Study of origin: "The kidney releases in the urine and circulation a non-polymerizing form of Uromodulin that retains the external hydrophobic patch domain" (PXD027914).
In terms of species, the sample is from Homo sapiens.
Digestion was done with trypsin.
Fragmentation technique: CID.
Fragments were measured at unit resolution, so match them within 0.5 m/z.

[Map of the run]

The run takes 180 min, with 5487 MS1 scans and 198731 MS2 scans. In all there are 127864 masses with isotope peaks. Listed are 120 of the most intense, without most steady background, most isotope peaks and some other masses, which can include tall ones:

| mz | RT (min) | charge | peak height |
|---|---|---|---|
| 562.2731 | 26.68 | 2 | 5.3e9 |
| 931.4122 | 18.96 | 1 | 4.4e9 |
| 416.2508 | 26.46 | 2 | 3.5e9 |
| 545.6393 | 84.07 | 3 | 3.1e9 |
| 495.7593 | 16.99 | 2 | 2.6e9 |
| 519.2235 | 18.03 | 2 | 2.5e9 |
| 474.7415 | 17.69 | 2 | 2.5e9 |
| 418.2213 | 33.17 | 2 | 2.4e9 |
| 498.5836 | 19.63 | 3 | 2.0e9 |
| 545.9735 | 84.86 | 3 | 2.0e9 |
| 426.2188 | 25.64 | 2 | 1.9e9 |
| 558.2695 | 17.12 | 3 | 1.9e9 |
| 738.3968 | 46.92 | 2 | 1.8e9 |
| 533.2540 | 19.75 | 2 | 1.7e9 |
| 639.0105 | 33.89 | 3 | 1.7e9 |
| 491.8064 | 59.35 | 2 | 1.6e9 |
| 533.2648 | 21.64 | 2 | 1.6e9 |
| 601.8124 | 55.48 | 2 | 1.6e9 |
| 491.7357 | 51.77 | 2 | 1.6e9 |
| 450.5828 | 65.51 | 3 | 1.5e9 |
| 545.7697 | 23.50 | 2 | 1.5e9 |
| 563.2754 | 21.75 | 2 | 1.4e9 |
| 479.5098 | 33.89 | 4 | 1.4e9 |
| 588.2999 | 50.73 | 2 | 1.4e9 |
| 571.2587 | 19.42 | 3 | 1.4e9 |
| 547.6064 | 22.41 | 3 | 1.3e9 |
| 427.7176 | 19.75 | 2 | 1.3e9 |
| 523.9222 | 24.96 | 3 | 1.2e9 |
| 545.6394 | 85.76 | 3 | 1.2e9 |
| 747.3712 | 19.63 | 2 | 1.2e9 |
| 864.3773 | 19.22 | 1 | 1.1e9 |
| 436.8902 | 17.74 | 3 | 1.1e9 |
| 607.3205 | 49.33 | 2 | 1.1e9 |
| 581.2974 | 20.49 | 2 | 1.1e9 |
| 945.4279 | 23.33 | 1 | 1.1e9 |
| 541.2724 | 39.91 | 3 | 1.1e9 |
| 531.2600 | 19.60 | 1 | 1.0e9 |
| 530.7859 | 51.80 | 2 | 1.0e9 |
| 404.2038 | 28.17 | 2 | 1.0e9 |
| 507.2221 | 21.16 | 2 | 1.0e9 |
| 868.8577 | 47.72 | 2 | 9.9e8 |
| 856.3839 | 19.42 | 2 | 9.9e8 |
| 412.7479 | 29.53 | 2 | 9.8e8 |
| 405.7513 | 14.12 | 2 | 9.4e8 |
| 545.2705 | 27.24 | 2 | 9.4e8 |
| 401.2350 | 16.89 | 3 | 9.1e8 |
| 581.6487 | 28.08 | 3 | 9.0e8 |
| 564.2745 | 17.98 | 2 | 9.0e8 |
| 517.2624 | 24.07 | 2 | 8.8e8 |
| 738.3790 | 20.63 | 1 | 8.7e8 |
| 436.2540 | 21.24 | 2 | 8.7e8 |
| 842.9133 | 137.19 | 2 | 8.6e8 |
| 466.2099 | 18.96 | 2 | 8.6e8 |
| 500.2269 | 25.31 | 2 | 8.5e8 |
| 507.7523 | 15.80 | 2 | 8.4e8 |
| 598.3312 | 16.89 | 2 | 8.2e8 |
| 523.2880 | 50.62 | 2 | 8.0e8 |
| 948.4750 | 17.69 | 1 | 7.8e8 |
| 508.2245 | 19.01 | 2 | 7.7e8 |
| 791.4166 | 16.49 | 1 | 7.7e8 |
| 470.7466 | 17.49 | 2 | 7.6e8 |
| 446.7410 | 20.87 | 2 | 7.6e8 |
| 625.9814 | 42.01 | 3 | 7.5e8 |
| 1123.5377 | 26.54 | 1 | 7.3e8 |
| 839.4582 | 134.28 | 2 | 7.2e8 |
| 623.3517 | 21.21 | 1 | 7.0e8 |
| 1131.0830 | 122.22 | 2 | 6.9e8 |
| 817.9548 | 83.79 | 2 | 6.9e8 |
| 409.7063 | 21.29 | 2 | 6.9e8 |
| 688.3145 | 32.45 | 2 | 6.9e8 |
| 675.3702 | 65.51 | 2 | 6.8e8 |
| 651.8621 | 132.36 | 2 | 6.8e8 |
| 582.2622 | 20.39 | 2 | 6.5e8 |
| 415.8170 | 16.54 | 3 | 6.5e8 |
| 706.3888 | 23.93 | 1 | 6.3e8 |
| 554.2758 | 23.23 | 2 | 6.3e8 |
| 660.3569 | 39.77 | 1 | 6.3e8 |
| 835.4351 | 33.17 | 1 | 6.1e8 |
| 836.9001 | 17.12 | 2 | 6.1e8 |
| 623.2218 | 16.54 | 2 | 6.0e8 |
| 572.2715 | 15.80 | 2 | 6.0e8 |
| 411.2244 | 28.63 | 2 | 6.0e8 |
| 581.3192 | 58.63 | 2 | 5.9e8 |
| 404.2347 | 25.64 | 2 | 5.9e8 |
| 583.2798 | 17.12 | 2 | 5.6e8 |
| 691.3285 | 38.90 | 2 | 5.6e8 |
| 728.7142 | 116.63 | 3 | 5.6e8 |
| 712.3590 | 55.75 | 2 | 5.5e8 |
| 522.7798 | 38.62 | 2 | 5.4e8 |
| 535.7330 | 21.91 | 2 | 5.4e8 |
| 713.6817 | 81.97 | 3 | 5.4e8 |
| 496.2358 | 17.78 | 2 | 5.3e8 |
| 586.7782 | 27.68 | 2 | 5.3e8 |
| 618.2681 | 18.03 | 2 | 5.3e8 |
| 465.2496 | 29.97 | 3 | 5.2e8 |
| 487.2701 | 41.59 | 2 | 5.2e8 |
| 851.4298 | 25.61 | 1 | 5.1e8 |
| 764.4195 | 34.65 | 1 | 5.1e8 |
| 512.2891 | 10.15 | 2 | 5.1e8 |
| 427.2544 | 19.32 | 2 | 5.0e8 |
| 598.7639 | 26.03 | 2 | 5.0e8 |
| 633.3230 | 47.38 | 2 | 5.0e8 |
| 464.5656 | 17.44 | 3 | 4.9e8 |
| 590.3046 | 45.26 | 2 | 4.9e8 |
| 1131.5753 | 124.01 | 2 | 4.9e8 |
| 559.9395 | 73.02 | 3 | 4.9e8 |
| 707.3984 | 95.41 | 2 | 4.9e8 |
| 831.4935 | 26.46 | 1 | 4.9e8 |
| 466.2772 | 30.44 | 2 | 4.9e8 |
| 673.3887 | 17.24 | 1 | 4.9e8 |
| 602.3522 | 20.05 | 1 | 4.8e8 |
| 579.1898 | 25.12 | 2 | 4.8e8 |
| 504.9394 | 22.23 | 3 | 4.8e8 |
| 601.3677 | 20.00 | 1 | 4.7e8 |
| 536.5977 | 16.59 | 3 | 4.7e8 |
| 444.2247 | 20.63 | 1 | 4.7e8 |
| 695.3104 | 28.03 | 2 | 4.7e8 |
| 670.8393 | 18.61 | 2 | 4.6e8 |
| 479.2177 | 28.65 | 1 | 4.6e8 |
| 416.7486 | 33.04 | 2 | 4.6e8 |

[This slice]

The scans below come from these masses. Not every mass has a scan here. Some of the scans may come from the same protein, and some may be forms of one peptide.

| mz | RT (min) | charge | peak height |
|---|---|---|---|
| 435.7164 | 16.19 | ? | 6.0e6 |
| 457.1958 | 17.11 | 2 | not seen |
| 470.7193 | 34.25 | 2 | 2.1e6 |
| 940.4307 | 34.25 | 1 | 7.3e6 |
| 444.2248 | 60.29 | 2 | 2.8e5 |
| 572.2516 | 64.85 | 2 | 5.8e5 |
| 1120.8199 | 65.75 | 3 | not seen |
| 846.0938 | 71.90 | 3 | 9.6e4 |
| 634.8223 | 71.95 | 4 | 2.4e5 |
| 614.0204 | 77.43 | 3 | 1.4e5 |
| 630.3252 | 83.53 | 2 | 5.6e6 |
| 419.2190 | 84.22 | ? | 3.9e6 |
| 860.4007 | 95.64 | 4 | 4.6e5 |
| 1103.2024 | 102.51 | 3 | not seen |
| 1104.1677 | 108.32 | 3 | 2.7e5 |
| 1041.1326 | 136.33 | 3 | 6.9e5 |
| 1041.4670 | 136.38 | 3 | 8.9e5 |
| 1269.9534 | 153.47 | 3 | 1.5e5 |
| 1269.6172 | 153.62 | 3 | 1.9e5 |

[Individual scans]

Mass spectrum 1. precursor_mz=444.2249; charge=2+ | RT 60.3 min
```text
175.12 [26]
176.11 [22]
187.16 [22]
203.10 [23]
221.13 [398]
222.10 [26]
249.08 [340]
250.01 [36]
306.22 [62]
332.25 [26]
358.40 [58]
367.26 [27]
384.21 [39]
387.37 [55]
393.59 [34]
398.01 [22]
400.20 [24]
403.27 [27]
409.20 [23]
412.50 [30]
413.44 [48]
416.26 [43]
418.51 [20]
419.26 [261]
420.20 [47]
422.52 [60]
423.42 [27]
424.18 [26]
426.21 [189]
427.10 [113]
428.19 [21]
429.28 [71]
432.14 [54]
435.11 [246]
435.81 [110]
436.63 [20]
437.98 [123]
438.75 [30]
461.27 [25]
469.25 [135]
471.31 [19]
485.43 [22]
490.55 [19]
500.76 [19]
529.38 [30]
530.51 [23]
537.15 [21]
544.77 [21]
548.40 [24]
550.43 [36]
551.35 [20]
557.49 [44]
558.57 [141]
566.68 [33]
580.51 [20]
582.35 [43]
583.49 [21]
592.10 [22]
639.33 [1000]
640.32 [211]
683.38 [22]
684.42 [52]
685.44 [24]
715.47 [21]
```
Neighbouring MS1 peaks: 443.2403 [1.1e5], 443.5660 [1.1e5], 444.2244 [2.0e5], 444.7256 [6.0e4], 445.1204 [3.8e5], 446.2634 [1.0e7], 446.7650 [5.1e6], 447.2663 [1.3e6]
Candidate sequences:
1. TFGYPFR, probability 0.99
Protein: Synaptophysin-like protein 1 (SYPL1, Q16563)
Matched peaks: 639.33 = y5, 221.13 = a2, 249.08 = b2, 419.26 = y3, 435.11 = p-H2O++, 640.32 = y5 iso1, 469.25 = b4, 306.22 = b3, 420.20 = y3 iso1, 582.35 = y4, 175.12 = y1, 583.49 = y4 iso1

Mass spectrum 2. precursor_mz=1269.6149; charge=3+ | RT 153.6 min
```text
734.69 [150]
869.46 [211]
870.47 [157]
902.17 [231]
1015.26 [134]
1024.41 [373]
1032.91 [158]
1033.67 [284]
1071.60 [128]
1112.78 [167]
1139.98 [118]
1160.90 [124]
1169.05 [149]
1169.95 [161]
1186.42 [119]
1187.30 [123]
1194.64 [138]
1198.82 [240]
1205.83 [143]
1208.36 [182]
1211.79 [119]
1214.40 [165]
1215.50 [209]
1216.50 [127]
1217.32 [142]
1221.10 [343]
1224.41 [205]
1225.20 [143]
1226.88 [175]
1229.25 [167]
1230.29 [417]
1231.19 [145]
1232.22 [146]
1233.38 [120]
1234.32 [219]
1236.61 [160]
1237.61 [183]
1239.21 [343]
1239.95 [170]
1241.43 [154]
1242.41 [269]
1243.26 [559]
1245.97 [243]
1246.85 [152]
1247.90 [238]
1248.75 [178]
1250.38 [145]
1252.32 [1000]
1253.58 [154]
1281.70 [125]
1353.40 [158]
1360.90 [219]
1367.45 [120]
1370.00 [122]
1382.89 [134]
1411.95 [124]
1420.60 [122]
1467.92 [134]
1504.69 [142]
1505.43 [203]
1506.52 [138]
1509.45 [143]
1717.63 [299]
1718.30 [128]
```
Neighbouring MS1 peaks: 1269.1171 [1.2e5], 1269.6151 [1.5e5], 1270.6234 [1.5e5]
Candidate sequences:
1. VFELVGEPSIYC[Carbamidomethyl]TSKDDQVGIWSGPAPQC[Carbamidomethyl]IIPNK selected as M+2, probability 0.25
2. VFELVGEPSIYC[Carbamidomethyl]TSKDDQ[Deamidated]VGIWSGPAPQC[Carbamidomethyl]IIPNK selected as M+1, probability 0.05
The extra dalton could be deamidation or an isotope peak.
Protein: Complement component receptor 1-like protein (CR1L, Q2VPA4), if the peptide is right
Matched peaks (first sequence): 1169.95 = b21++, 1194.64 = y11, 1467.92 = y26++ or y13, 1071.60 = b10, 1281.70 = y12

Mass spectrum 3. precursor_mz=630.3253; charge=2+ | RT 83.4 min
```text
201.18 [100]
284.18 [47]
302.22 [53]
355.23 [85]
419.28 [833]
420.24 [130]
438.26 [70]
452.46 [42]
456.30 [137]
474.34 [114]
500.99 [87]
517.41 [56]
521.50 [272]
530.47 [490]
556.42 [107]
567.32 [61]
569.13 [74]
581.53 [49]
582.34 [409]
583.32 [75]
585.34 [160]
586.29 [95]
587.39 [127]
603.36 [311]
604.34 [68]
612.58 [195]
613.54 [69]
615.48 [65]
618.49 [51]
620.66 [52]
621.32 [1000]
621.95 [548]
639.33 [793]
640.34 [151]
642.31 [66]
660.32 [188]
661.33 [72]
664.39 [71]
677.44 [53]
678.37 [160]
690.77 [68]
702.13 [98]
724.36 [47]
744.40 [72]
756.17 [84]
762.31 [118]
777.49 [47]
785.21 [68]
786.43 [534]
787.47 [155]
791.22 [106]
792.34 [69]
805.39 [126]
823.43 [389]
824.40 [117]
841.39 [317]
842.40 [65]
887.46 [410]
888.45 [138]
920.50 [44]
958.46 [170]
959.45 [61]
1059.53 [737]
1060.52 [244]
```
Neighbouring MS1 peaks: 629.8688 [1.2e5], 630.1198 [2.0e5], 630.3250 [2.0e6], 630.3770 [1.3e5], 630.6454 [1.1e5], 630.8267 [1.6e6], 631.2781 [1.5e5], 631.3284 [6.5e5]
Compared with scan 1, the neutral mass is about 372.20 Da heavier. The peaks in common include that scan's y3, y4 and y5. Shifted by that mass: that scan's b3 to 678.37 (b7 here), b4 to 841.39 (b8 here).
Candidate sequences:
1. TVTATFGYPFR, probability 0.99
Protein: Synaptophysin-like protein 1 (SYPL1, Q16563)
Matched peaks: 419.28 = y3, 639.33 = y5, 1059.53 = y9, 786.43 = y6, 530.47 = y9++, 887.46 = y7, 582.34 = y4, 823.43 = b8-H2O, 841.39 = b8, 603.36 = b6-H2O, 521.50 = y9-H2O++, 1060.52 = y9 iso1, 660.32 = b7-H2O, 958.46 = y8, 678.37 = b7, 787.47 = y6 iso1, 640.34 = y5 iso1, 888.45 = y7 iso1, 456.30 = b5-H2O, 420.24 = y3 iso1, 824.40 = b8-H2O iso1, 474.34 = b5, 201.18 = b2, 355.23 = b4-H2O, 583.32 = y4 iso1, 661.33 = b7-H2O iso1, 842.40 = b8 iso1, 959.45 = y8 iso1, 302.22 = b3, 284.18 = b3-H2O, 920.50 = b9-H2O

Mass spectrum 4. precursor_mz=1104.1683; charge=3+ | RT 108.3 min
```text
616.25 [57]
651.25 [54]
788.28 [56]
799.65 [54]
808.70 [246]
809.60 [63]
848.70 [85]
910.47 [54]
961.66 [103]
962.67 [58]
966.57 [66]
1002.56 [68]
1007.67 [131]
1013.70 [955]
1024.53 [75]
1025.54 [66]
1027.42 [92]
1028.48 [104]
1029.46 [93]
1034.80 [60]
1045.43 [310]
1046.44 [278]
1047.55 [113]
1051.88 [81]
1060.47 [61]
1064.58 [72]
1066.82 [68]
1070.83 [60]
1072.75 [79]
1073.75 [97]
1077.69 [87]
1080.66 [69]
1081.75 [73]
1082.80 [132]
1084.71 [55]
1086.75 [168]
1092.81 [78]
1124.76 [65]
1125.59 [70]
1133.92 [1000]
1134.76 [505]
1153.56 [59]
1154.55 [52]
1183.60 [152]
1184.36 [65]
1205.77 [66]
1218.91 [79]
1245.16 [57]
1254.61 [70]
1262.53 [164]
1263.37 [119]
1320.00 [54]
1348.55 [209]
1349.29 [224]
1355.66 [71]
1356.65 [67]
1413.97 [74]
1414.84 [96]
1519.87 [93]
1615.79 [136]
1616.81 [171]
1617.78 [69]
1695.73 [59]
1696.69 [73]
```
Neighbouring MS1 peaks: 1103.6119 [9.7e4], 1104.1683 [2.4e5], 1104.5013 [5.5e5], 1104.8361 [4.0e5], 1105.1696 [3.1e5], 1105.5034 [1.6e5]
Candidate sequences:
1. TGDPNMGDSAVPTHWEPYTTENSGYLEITK, probability 0.90
Protein: Bile salt-activated lipase (CEL, P19835)
Matched peaks: 1133.92 = y19++, 1045.43 = b11, 808.70 = y14++, 1348.55 = y24++, 1262.53 = y22++, 1615.79 = y14, 1028.48 = b11-NH3, 1027.42 = b11-H2O, 848.70 = b16++, 1051.88 = y28+++, 1218.91 = y21++, 1024.53 = y9, 1413.97 = y25++, 1696.69 = b16 iso1, 1355.66 = y12, 1254.61 = y11, 1356.65 = y12 iso1, 1034.80 = y17++, 1153.56 = y10, 1695.73 = b16, 616.25 = b6, 788.28 = b8, 910.47 = y8, 1154.55 = y10 iso1

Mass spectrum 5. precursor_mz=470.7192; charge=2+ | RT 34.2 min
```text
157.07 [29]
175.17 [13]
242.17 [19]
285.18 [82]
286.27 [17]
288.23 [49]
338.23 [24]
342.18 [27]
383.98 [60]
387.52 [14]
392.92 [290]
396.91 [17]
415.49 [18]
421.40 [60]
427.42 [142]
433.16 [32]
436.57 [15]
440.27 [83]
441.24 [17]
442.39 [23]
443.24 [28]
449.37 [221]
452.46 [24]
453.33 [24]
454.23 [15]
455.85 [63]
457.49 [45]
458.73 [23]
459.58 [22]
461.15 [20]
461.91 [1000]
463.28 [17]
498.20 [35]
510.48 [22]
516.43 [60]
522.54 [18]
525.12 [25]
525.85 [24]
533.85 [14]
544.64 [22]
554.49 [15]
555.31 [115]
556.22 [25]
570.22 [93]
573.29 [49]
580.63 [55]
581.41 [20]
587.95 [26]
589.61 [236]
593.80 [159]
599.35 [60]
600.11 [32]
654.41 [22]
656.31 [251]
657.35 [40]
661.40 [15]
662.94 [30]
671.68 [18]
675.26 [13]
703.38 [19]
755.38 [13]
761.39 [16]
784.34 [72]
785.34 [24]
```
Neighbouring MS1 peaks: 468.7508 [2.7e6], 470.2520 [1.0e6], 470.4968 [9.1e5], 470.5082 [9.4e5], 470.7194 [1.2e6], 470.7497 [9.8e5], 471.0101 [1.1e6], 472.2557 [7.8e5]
Candidate sequences:
1. [Carbamyl]-IQGTC[Carbamidomethyl]YR, probability 0.90
Protein: Beta-defensin 1 (DEFB1, P60022)
Matched peaks: 461.91 = p-H2O++, 392.92 = y6++, 656.31 = y5, 285.18 = b2, 784.34 = y6, 599.35 = y4, 657.35 = y5 iso1, 498.20 = y3, 157.07 = b1, 443.24 = b4, 342.18 = b3, 338.23 = y2, 785.34 = y6 iso1, 175.17 = y1

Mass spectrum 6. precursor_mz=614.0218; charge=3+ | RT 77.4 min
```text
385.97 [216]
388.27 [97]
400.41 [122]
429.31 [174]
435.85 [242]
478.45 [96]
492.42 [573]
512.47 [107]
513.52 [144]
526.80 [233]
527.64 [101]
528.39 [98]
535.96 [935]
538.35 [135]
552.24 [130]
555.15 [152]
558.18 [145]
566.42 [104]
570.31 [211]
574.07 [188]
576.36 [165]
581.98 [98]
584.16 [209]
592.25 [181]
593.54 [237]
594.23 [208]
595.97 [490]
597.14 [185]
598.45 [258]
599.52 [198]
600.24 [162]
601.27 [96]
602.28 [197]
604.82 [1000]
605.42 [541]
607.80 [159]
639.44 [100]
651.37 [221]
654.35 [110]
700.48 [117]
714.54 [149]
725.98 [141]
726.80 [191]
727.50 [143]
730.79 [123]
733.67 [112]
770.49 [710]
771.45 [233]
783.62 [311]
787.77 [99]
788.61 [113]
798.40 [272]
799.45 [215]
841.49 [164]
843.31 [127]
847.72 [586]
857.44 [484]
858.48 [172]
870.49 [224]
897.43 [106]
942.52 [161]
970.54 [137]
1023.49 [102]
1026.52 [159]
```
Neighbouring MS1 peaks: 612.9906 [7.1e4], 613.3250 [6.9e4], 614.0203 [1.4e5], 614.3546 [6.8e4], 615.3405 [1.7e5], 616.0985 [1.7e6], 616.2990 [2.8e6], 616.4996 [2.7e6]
Candidate sequences:
1. RAISQSGVALSPWVIQK, probability 0.99
Protein: Bile salt-activated lipase (CEL, P19835)
Matched peaks: 535.96 = b11++, 770.49 = y6, 847.72 = b16++, 492.42 = b10++, 857.44 = y7, 783.62 = b15++, 435.85 = b9++, 771.45 = y6 iso1, 870.49 = b9, 858.48 = y7 iso1, 970.54 = y8, 538.35 = b5-H2O, 400.41 = b8++, 700.48 = b7, 388.27 = y3

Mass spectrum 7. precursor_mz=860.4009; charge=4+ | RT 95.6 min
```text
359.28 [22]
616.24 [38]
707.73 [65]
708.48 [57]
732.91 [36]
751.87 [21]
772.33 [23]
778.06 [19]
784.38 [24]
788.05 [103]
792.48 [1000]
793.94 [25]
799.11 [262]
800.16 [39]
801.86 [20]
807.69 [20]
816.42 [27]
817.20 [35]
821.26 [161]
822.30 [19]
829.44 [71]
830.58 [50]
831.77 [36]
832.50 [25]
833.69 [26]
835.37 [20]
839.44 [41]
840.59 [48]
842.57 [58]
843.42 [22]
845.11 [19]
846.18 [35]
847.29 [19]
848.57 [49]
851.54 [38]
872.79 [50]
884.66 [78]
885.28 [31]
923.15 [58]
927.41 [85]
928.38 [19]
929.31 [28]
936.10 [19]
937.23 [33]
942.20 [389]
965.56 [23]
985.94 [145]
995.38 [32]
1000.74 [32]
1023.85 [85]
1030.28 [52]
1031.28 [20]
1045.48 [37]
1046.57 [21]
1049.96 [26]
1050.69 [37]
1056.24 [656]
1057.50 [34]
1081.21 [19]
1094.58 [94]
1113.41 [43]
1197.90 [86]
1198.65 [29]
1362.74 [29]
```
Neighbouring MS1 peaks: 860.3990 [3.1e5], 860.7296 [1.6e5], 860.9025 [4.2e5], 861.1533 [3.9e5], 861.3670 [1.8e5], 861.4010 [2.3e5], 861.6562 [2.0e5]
Compared with scan 4, this peptide measures about 128.09 Da heavier. Recurring here: that scan's b6, b8, b11 and b16++. Moved by the same mass, divided by the ion's charge: scan 4's y19++ to 1197.90 (y20++ here), y28+++ to 1094.58 (y29+++ here).
Candidate sequences:
1. TGDPNMGDSAVPTHWEPYTTENSGYLEITKK, probability 0.90
Protein: Bile salt-activated lipase (CEL, P19835)
Matched peaks: 1056.24 = y28+++, 942.20 = y25+++, 799.11 = y20+++, 985.94 = y26+++, 788.05 = b8, 1094.58 = y29+++, 1197.90 = y20++, 1023.85 = y27+++, 1030.28 = y17++, 848.57 = b16++, 616.24 = b6, 1045.48 = b11, 937.23 = y16++, 929.31 = b10-NH3, 359.28 = y3-NH3, 1046.57 = b11 iso1

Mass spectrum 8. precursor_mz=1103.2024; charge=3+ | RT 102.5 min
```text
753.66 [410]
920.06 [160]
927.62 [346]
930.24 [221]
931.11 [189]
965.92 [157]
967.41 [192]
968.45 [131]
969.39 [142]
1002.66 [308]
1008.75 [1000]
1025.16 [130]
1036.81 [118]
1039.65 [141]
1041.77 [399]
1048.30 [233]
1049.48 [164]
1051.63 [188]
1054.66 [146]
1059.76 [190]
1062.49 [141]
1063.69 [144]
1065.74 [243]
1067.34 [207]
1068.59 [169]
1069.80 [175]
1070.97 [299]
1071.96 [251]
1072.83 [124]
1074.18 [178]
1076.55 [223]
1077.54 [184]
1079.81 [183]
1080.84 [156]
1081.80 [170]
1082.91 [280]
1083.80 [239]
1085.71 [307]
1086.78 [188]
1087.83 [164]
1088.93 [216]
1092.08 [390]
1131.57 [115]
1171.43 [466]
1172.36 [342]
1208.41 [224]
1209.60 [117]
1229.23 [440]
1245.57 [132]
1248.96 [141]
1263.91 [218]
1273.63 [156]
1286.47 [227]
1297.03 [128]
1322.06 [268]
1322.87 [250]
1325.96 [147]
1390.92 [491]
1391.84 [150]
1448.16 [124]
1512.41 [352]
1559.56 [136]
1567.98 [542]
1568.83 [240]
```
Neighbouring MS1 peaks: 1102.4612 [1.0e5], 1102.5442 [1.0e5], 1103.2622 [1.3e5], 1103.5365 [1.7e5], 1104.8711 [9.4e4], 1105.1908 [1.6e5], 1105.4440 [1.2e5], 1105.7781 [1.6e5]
Candidate sequences:
1. WVGADHADDIQYVFGKPFATPTGYRPQDR, probability 0.90
Protein: Bile salt-activated lipase (CEL, P19835)
Matched peaks: 1171.43 = y20++, 753.66 = y13++, 927.62 = y24+++, 1286.47 = y22++, 1208.41 = b11, 967.41 = b9, 1059.76 = b19++, 969.39 = y17++, 1062.49 = b10-H2O, 968.45 = b9 iso1, 1448.16 = y25++, 1209.60 = b11 iso1

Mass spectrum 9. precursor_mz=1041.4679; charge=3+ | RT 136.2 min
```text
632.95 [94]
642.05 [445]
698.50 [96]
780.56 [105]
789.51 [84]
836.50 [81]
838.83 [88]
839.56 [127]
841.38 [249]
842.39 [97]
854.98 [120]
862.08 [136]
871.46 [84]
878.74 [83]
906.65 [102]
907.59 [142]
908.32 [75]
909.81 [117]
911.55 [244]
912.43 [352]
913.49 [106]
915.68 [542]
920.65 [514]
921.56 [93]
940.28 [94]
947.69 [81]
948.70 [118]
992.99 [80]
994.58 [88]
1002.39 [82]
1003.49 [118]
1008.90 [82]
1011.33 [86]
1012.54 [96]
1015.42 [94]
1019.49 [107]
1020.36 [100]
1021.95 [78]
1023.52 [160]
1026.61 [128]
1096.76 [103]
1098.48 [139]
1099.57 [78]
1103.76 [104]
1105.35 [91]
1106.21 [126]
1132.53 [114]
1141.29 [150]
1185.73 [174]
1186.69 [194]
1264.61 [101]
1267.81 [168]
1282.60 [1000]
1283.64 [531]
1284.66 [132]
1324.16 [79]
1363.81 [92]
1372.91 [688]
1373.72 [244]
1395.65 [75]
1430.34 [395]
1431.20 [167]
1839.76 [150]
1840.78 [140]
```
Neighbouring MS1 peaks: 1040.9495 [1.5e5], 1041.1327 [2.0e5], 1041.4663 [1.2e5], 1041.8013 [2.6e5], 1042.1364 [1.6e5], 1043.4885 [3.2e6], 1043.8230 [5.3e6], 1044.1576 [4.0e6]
Candidate sequences:
1. VYDPLYC[Carbamidomethyl]ESVHN[Deamidated]FTLPSWATEDTM[Oxidation]TK selected as M+1, probability 0.90
Protein: Prostatic acid phosphatase (ACP3, P15309)
Matched peaks: 1282.60 = y11, 1372.91 = y23++, 915.68 = y23+++, 1283.64 = y11 iso1, 920.65 = b15++, 642.05 = y11++, 1430.34 = y24++, 912.43 = y8, 841.38 = y7, 911.55 = b15-H2O++ or b7, 1267.81 = y21++, 1141.29 = b19++, 1839.76 = b15, 1840.78 = b15 iso1, 1098.48 = y9, 1106.21 = y19++, 854.98 = b14-H2O++, 1003.49 = b17-H2O++, 948.70 = y16++, 913.49 = y8 iso1, 1264.61 = y11-H2O, 842.39 = y7 iso1, 1012.54 = b17++, 698.50 = y12++, 1324.16 = y22++, 1099.57 = y9 iso1, 1395.65 = y12

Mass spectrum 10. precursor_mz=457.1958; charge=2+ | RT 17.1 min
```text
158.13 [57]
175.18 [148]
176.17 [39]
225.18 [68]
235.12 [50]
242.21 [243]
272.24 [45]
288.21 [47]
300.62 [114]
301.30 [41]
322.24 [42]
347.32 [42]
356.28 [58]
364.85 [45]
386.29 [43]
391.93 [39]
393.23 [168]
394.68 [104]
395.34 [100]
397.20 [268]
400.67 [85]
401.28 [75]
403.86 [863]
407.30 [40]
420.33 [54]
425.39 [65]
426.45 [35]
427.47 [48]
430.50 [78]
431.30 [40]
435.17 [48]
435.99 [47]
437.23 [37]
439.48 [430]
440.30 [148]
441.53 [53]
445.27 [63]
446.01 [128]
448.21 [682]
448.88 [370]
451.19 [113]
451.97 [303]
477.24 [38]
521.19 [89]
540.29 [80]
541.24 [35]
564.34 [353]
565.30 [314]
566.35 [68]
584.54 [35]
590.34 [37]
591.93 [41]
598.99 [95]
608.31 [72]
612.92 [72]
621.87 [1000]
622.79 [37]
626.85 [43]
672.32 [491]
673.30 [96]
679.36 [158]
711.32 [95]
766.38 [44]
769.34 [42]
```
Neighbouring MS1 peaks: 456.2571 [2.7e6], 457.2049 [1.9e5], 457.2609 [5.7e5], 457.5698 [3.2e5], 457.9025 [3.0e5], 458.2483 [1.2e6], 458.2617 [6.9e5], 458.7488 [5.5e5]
Candidate sequences:
1. SDGNFAM[Oxidation]R, probability 0.60
Protein: Aromatic-L-amino-acid decarboxylase (DDC, P20711), if the peptide is right
Matched peaks: 448.21 = p-H2O++, 242.21 = b3-H2O, 393.23 = y3, 175.18 = y1 or a2, 711.32 = y6, 521.19 = b5, 540.29 = y4, 158.13 = y1-NH3, 322.24 = y2, 541.24 = y4 iso1

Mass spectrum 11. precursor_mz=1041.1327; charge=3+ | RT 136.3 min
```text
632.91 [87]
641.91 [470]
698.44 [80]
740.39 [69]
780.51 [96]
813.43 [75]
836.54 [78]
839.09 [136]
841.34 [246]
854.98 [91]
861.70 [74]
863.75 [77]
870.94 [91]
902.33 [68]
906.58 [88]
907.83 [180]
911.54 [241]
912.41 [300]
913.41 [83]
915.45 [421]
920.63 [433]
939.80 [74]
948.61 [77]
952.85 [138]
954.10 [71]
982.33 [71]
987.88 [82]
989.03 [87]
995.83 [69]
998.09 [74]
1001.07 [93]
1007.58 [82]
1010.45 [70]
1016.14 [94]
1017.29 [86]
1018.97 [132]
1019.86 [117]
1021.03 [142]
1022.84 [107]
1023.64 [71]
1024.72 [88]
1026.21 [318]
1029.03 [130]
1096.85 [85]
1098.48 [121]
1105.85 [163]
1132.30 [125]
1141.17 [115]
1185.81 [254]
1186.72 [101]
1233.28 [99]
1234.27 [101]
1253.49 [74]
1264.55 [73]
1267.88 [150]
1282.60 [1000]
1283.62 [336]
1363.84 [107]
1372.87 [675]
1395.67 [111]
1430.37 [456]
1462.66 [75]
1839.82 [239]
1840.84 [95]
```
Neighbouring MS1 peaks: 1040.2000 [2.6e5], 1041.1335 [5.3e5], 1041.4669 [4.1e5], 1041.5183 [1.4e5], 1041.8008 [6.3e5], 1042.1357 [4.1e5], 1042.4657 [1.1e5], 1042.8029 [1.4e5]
Candidate sequences:
1. VYDPLYC[Carbamidomethyl]ESVHN[Deamidated]FTLPSWATEDTM[Oxidation]TK, probability 0.95
Protein: Prostatic acid phosphatase (ACP3, P15309)
Matched peaks: 1282.60 = y11, 1372.87 = y23++, 641.91 = y11++, 1430.37 = y24++, 920.63 = b15++, 915.45 = y23+++, 1283.62 = y11 iso1, 912.41 = y8, 841.34 = y7, 911.54 = b15-H2O++ or b7, 1839.82 = b15, 1105.85 = b18++ or y19++, 1267.88 = y21++, 1098.48 = y9, 1141.17 = b19++, 1395.67 = y12, 1840.84 = b15 iso1, 854.98 = b14-H2O++, 870.94 = y15-H2O++, 632.91 = y16+++ or y11-H2O++, 989.03 = y17-H2O++, 913.41 = y8 iso1, 698.44 = y12++, 863.75 = b14++, 948.61 = y16++, 998.09 = y17++, 1264.55 = y11-H2O, 954.10 = y24+++

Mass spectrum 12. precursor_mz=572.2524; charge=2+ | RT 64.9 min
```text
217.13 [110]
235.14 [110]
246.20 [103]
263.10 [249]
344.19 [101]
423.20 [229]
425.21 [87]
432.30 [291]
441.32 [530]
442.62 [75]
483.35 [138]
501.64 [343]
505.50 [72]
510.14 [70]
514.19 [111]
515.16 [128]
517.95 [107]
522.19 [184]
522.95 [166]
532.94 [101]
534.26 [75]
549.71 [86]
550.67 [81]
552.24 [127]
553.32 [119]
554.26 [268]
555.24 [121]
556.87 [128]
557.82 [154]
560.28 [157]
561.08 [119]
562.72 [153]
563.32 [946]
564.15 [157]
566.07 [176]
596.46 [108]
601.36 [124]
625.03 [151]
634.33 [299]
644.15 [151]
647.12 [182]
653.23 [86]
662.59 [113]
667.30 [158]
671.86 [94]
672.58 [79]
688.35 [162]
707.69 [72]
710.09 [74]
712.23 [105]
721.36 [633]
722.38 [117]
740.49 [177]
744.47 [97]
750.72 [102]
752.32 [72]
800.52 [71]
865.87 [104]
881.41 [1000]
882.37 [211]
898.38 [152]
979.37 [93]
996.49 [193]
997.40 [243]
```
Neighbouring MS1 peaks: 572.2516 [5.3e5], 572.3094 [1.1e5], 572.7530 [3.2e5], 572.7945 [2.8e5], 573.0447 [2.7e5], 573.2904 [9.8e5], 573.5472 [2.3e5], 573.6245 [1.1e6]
Candidate sequences:
1. FDC[Carbamidomethyl]SAMWVK, probability 0.99
Protein: Aromatic-L-amino-acid decarboxylase (DDC, P20711)
Matched peaks: 881.41 = y7, 721.36 = y6, 441.32 = y7++, 634.33 = y5, 432.30 = y3, 263.10 = b2, 997.40 = b8, 423.20 = b3, 882.37 = y7 iso1, 996.49 = y8, 898.38 = b7, 722.38 = y6 iso1, 235.14 = a2, 712.23 = b6, 246.20 = y2, 979.37 = b8-H2O or y8-NH3, 510.14 = b4

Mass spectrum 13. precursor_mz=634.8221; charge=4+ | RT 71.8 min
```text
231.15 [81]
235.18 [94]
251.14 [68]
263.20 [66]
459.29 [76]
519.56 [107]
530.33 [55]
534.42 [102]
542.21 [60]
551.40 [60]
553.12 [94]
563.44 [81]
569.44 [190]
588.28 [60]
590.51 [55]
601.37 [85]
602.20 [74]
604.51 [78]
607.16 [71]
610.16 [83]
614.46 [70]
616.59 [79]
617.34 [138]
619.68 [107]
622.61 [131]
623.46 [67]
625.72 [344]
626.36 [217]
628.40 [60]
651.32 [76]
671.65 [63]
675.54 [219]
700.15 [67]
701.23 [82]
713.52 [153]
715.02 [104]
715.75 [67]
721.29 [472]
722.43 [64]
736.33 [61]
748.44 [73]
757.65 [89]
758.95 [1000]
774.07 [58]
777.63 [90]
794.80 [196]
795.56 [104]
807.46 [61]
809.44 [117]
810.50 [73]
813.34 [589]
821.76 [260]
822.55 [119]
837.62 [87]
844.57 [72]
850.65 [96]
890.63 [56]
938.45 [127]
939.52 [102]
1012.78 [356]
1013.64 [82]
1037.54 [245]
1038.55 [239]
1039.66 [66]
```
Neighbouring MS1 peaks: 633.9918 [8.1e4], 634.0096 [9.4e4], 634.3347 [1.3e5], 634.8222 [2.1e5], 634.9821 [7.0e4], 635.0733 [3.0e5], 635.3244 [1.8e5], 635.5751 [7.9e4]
Candidate sequences:
1. VYIHPFHLVIHN[Deamidated]ESTC[Carbamidomethyl]EQLAK, probability 0.90
Protein: Angiotensinogen (AGT, P01019)
Matched peaks: 758.95 = y19+++, 813.34 = y20+++, 721.29 = y18+++, 1012.78 = y17++, 821.76 = y14++, 675.54 = y17+++, 534.42 = b13+++, 235.18 = a2, 601.37 = b10-H2O++, 610.16 = b5 or b10++, 563.44 = b14+++, 459.29 = y4, 748.44 = y6, 844.57 = b14++, 263.20 = b2, 588.28 = y5, 890.63 = y15++

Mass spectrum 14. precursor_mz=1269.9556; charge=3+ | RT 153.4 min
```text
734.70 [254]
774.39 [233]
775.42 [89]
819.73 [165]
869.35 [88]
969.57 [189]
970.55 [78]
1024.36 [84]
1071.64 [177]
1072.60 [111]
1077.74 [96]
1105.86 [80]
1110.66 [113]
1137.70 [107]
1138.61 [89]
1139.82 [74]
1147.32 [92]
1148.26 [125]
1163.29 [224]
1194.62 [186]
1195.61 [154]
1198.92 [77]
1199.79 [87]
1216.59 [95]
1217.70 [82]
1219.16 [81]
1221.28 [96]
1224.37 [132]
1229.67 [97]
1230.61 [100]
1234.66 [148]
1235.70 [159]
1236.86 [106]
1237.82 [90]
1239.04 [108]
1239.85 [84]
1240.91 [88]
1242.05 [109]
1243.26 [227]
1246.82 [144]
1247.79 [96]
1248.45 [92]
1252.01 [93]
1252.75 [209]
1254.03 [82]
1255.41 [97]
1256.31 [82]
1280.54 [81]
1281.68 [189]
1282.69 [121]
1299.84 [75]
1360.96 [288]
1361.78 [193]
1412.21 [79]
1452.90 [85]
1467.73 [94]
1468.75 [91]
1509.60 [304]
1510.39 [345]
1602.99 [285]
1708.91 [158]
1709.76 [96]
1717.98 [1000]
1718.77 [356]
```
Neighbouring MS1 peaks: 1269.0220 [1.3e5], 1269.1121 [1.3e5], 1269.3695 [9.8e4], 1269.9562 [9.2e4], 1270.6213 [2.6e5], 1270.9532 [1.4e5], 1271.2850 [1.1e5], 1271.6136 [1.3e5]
Candidate sequences:
1. VFELVGEPSIYC[Carbamidomethyl]TSKDDQVGIWSGPAPQC[Carbamidomethyl]IIPN[Deamidated]K selected as M+2, probability 0.65
2. VFELVGEPSIYC[Carbamidomethyl]TSKDDQVGIWSGPAPQ[Deamidated]C[Carbamidomethyl]IIPNK selected as M+2, probability 0.15
3. VFELVGEPSIYC[Carbamidomethyl]TSKDDQ[Deamidated]VGIWSGPAPQC[Carbamidomethyl]IIPNK selected as M+2, probability 0.10
Protein: Complement component receptor 1-like protein (CR1L, Q2VPA4)
Matched peaks (first sequence): 774.39 = b7, 1071.64 = b10, 1195.61 = y11, 1234.66 = b11, 1282.69 = y12, 1072.60 = b10 iso1, 1138.61 = y10, 775.42 = b7 iso1, 970.55 = y8

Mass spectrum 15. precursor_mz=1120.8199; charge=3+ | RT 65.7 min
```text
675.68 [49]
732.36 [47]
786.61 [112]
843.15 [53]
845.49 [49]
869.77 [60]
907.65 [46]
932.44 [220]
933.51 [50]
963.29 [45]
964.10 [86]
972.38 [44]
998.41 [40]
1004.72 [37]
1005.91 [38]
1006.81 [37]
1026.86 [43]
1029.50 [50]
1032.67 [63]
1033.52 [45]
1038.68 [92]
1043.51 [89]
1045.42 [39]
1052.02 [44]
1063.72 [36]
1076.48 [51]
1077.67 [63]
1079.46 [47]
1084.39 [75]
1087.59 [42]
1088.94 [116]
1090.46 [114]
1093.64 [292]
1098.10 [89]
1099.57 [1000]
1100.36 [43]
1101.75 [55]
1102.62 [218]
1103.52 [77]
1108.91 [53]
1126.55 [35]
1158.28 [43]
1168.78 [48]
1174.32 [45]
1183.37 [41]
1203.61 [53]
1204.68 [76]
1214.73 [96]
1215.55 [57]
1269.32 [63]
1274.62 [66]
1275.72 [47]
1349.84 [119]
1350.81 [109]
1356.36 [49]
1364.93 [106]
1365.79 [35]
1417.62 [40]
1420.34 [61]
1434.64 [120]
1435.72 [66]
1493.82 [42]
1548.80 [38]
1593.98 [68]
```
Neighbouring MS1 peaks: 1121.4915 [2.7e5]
Candidate sequences:
1. M[Oxidation]VQEQ[Deamidated]C[Carbamidomethyl]C[Carbamidomethyl]HSQLEELHC[Carbamidomethyl]ATGISLANEQDR, probability 0.40
2. M[Oxidation]VQ[Deamidated]EQC[Carbamidomethyl]C[Carbamidomethyl]HSQLEELHC[Carbamidomethyl]ATGISLANEQDR, probability 0.20
3. M[Oxidation]VQEQC[Carbamidomethyl]C[Carbamidomethyl]HSQLEELHC[Carbamidomethyl]ATGISLANEQDR selected as M+1, probability 0.15
4. M[Oxidation]VQEQC[Carbamidomethyl]C[Carbamidomethyl]HSQ[Deamidated]LEELHC[Carbamidomethyl]ATGISLANEQDR, probability 0.10
Protein: Fibulin-1 (FBLN1, P23142)
Matched peaks (first sequence): 932.44 = y8, 1102.62 = y10, 1434.64 = y13, 1090.46 = b8, 786.61 = y14++, 1364.93 = y23++, 964.10 = b15++, 1103.52 = y10 iso1, 1204.68 = y21++, 1435.72 = y13 iso1, 1274.62 = y12, 1203.61 = y11, 843.15 = y15++, 933.51 = y8 iso1, 845.49 = y7, 1275.72 = y12 iso1, 732.36 = y6, 1079.46 = b17++, 907.65 = y16++, 1493.82 = y25++, 1417.62 = y13-NH3

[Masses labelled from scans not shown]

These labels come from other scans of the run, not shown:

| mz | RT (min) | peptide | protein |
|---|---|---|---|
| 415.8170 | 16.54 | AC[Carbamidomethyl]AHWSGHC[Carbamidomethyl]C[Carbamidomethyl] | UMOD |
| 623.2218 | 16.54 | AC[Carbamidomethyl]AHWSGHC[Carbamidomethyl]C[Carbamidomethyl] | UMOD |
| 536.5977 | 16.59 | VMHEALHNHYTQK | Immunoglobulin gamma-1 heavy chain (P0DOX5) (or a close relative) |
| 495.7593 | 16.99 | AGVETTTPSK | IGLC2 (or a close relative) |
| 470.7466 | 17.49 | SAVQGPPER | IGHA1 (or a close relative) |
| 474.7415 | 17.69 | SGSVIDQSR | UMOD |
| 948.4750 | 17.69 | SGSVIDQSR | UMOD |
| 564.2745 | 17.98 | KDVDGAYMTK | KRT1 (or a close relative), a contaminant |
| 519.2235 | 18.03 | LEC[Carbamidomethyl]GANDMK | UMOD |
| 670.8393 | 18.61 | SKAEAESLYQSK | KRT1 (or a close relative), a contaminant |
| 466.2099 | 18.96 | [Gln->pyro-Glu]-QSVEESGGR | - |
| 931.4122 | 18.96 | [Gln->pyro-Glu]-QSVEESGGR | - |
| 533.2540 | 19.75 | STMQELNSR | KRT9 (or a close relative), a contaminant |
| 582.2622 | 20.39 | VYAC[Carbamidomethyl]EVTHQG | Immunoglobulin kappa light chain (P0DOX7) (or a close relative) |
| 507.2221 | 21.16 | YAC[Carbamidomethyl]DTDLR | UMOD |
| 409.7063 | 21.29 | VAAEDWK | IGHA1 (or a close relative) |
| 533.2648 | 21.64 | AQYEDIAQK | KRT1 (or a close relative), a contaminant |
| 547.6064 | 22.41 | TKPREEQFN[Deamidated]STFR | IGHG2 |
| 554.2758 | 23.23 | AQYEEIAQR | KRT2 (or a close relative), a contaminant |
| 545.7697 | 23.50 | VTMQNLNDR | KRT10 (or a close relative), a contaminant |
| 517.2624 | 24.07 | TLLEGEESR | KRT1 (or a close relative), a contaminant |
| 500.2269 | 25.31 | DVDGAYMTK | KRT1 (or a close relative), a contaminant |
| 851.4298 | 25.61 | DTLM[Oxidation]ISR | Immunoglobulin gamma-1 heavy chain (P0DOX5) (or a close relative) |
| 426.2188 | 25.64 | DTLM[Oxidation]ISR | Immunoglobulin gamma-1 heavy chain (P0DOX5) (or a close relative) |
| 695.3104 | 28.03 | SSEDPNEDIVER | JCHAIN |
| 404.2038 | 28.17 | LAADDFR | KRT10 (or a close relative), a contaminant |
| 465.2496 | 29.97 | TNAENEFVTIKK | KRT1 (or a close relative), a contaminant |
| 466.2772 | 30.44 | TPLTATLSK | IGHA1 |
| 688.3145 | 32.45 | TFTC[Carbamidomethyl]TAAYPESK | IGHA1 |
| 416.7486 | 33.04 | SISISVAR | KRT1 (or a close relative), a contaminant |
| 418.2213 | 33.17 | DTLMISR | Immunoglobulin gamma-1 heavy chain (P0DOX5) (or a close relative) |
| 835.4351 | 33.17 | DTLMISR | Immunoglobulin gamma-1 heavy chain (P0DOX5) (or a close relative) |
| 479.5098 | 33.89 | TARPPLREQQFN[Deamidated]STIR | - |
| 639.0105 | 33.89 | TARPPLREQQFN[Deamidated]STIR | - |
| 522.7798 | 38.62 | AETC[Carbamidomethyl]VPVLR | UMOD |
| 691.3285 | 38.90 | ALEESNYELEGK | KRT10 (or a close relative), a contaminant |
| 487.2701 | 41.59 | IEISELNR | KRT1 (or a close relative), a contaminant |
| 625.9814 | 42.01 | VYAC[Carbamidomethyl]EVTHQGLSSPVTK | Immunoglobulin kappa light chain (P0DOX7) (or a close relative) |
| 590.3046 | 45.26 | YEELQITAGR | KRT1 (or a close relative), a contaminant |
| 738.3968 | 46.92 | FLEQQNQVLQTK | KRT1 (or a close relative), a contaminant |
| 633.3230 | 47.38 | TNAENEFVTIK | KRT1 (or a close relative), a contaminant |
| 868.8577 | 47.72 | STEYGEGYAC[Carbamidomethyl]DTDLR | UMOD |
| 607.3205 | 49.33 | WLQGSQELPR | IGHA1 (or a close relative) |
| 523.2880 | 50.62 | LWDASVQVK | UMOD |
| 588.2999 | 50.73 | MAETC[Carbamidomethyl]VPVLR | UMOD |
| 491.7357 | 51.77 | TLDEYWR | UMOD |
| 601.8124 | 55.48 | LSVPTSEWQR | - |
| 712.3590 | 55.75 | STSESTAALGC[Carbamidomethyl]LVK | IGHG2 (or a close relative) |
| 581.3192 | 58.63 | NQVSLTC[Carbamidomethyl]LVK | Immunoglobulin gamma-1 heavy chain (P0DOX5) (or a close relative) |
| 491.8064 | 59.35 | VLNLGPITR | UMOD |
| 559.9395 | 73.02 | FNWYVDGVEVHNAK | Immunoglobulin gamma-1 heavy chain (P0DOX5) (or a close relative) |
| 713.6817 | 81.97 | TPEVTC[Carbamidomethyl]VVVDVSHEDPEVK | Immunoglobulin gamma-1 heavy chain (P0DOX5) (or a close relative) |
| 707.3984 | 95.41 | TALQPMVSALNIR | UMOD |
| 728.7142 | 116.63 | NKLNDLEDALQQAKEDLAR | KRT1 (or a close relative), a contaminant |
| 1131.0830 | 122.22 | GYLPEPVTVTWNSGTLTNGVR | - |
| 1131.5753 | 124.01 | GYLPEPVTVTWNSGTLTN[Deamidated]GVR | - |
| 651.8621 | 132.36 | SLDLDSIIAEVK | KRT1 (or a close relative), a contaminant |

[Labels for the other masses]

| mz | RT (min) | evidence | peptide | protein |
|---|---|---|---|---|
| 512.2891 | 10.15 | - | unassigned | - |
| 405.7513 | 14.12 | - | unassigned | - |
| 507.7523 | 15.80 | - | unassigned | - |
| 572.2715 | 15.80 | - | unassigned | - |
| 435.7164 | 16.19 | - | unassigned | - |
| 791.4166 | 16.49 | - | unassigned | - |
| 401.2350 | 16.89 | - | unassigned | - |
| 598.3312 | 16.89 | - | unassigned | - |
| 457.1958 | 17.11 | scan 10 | SDGNFAM[Oxidation]R (uncertain) | DDC, if the peptide is right |
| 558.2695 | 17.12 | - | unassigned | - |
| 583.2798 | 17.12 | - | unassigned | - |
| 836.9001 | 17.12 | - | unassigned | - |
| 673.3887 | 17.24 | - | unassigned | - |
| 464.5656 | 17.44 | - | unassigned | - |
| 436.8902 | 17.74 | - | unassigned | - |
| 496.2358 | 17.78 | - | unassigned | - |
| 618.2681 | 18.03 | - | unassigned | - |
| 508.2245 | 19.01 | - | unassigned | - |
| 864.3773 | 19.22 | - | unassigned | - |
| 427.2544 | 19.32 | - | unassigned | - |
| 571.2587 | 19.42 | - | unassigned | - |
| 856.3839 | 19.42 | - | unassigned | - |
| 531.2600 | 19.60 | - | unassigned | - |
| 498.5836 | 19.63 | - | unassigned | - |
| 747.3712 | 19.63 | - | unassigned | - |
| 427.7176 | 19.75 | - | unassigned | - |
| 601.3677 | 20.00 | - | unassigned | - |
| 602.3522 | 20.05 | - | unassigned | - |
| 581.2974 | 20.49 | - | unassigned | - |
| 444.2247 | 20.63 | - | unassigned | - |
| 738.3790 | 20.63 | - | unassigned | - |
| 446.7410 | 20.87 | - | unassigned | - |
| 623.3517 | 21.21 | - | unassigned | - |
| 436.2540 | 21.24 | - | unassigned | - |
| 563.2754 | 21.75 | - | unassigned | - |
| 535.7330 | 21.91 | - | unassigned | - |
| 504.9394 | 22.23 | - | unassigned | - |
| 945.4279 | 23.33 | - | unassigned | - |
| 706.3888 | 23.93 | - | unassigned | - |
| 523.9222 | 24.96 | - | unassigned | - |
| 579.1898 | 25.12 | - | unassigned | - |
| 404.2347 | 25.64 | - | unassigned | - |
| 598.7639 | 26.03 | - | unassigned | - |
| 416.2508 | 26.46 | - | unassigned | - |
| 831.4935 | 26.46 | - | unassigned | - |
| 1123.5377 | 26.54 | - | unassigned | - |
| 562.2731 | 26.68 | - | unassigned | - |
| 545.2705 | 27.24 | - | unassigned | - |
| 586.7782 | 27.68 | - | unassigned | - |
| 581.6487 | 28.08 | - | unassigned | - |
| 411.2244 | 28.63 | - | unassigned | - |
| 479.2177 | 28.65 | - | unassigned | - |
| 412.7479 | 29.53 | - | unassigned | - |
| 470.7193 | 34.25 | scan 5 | [Carbamyl]-IQGTC[Carbamidomethyl]YR | DEFB1 |
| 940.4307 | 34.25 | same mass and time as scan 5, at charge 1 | [Carbamyl]-IQGTC[Carbamidomethyl]YR | DEFB1 |
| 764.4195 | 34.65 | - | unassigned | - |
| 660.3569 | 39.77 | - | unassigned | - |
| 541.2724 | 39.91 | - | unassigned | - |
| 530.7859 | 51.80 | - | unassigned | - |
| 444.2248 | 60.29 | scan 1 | TFGYPFR | SYPL1 |
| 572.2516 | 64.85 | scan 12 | FDC[Carbamidomethyl]SAMWVK | DDC |
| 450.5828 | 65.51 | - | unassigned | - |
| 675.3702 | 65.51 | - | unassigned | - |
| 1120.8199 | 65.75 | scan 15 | M[Oxidation]VQEQ[Deamidated]C[Carbamidomethyl]C[Carbamidomethyl]HSQLEELHC[Carbamidomethyl]ATGISLANEQDR (modification uncertain) | FBLN1 |
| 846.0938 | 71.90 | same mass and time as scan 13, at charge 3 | VYIHPFHLVIHN[Deamidated]ESTC[Carbamidomethyl]EQLAK | AGT |
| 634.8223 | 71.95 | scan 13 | VYIHPFHLVIHN[Deamidated]ESTC[Carbamidomethyl]EQLAK | AGT |
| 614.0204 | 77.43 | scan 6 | RAISQSGVALSPWVIQK | CEL |
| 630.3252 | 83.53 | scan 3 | TVTATFGYPFR | SYPL1 |
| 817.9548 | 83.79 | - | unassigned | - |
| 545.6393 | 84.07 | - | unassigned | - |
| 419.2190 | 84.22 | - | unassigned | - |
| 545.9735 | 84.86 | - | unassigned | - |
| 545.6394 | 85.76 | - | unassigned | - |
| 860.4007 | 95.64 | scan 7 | TGDPNMGDSAVPTHWEPYTTENSGYLEITKK | CEL |
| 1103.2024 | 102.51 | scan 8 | WVGADHADDIQYVFGKPFATPTGYRPQDR | CEL |
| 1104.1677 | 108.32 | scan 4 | TGDPNMGDSAVPTHWEPYTTENSGYLEITK | CEL |
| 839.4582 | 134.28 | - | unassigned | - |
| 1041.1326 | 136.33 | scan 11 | VYDPLYC[Carbamidomethyl]ESVHN[Deamidated]FTLPSWATEDTM[Oxidation]TK | ACP3 |
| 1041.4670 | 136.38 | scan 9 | VYDPLYC[Carbamidomethyl]ESVHN[Deamidated]FTLPSWATEDTM[Oxidation]TK selected as M+1 | ACP3 |
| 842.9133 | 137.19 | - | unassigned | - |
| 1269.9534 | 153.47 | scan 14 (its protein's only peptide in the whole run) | VFELVGEPSIYC[Carbamidomethyl]TSKDDQVGIWSGPAPQC[Carbamidomethyl]IIPN[Deamidated]K selected as M+2 (uncertain) | CR1L (rests on one peptide) |
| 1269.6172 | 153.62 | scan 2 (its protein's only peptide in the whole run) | VFELVGEPSIYC[Carbamidomethyl]TSKDDQVGIWSGPAPQC[Carbamidomethyl]IIPNK selected as M+2 (only a guess) | CR1L, if the peptide is right (rests on one peptide) |

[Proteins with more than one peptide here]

- Scans 1 and 3: 2 peptides of Synaptophysin-like protein 1 (SYPL1, Q16563). These scans cover residues 73-83 of its 259 residues.
- Scans 4, 6, 7 and 8: 4 peptides of Bile salt-activated lipase (CEL, P19835). These scans cover residues 235-251, 450-478 and 494-524 of its 753 residues.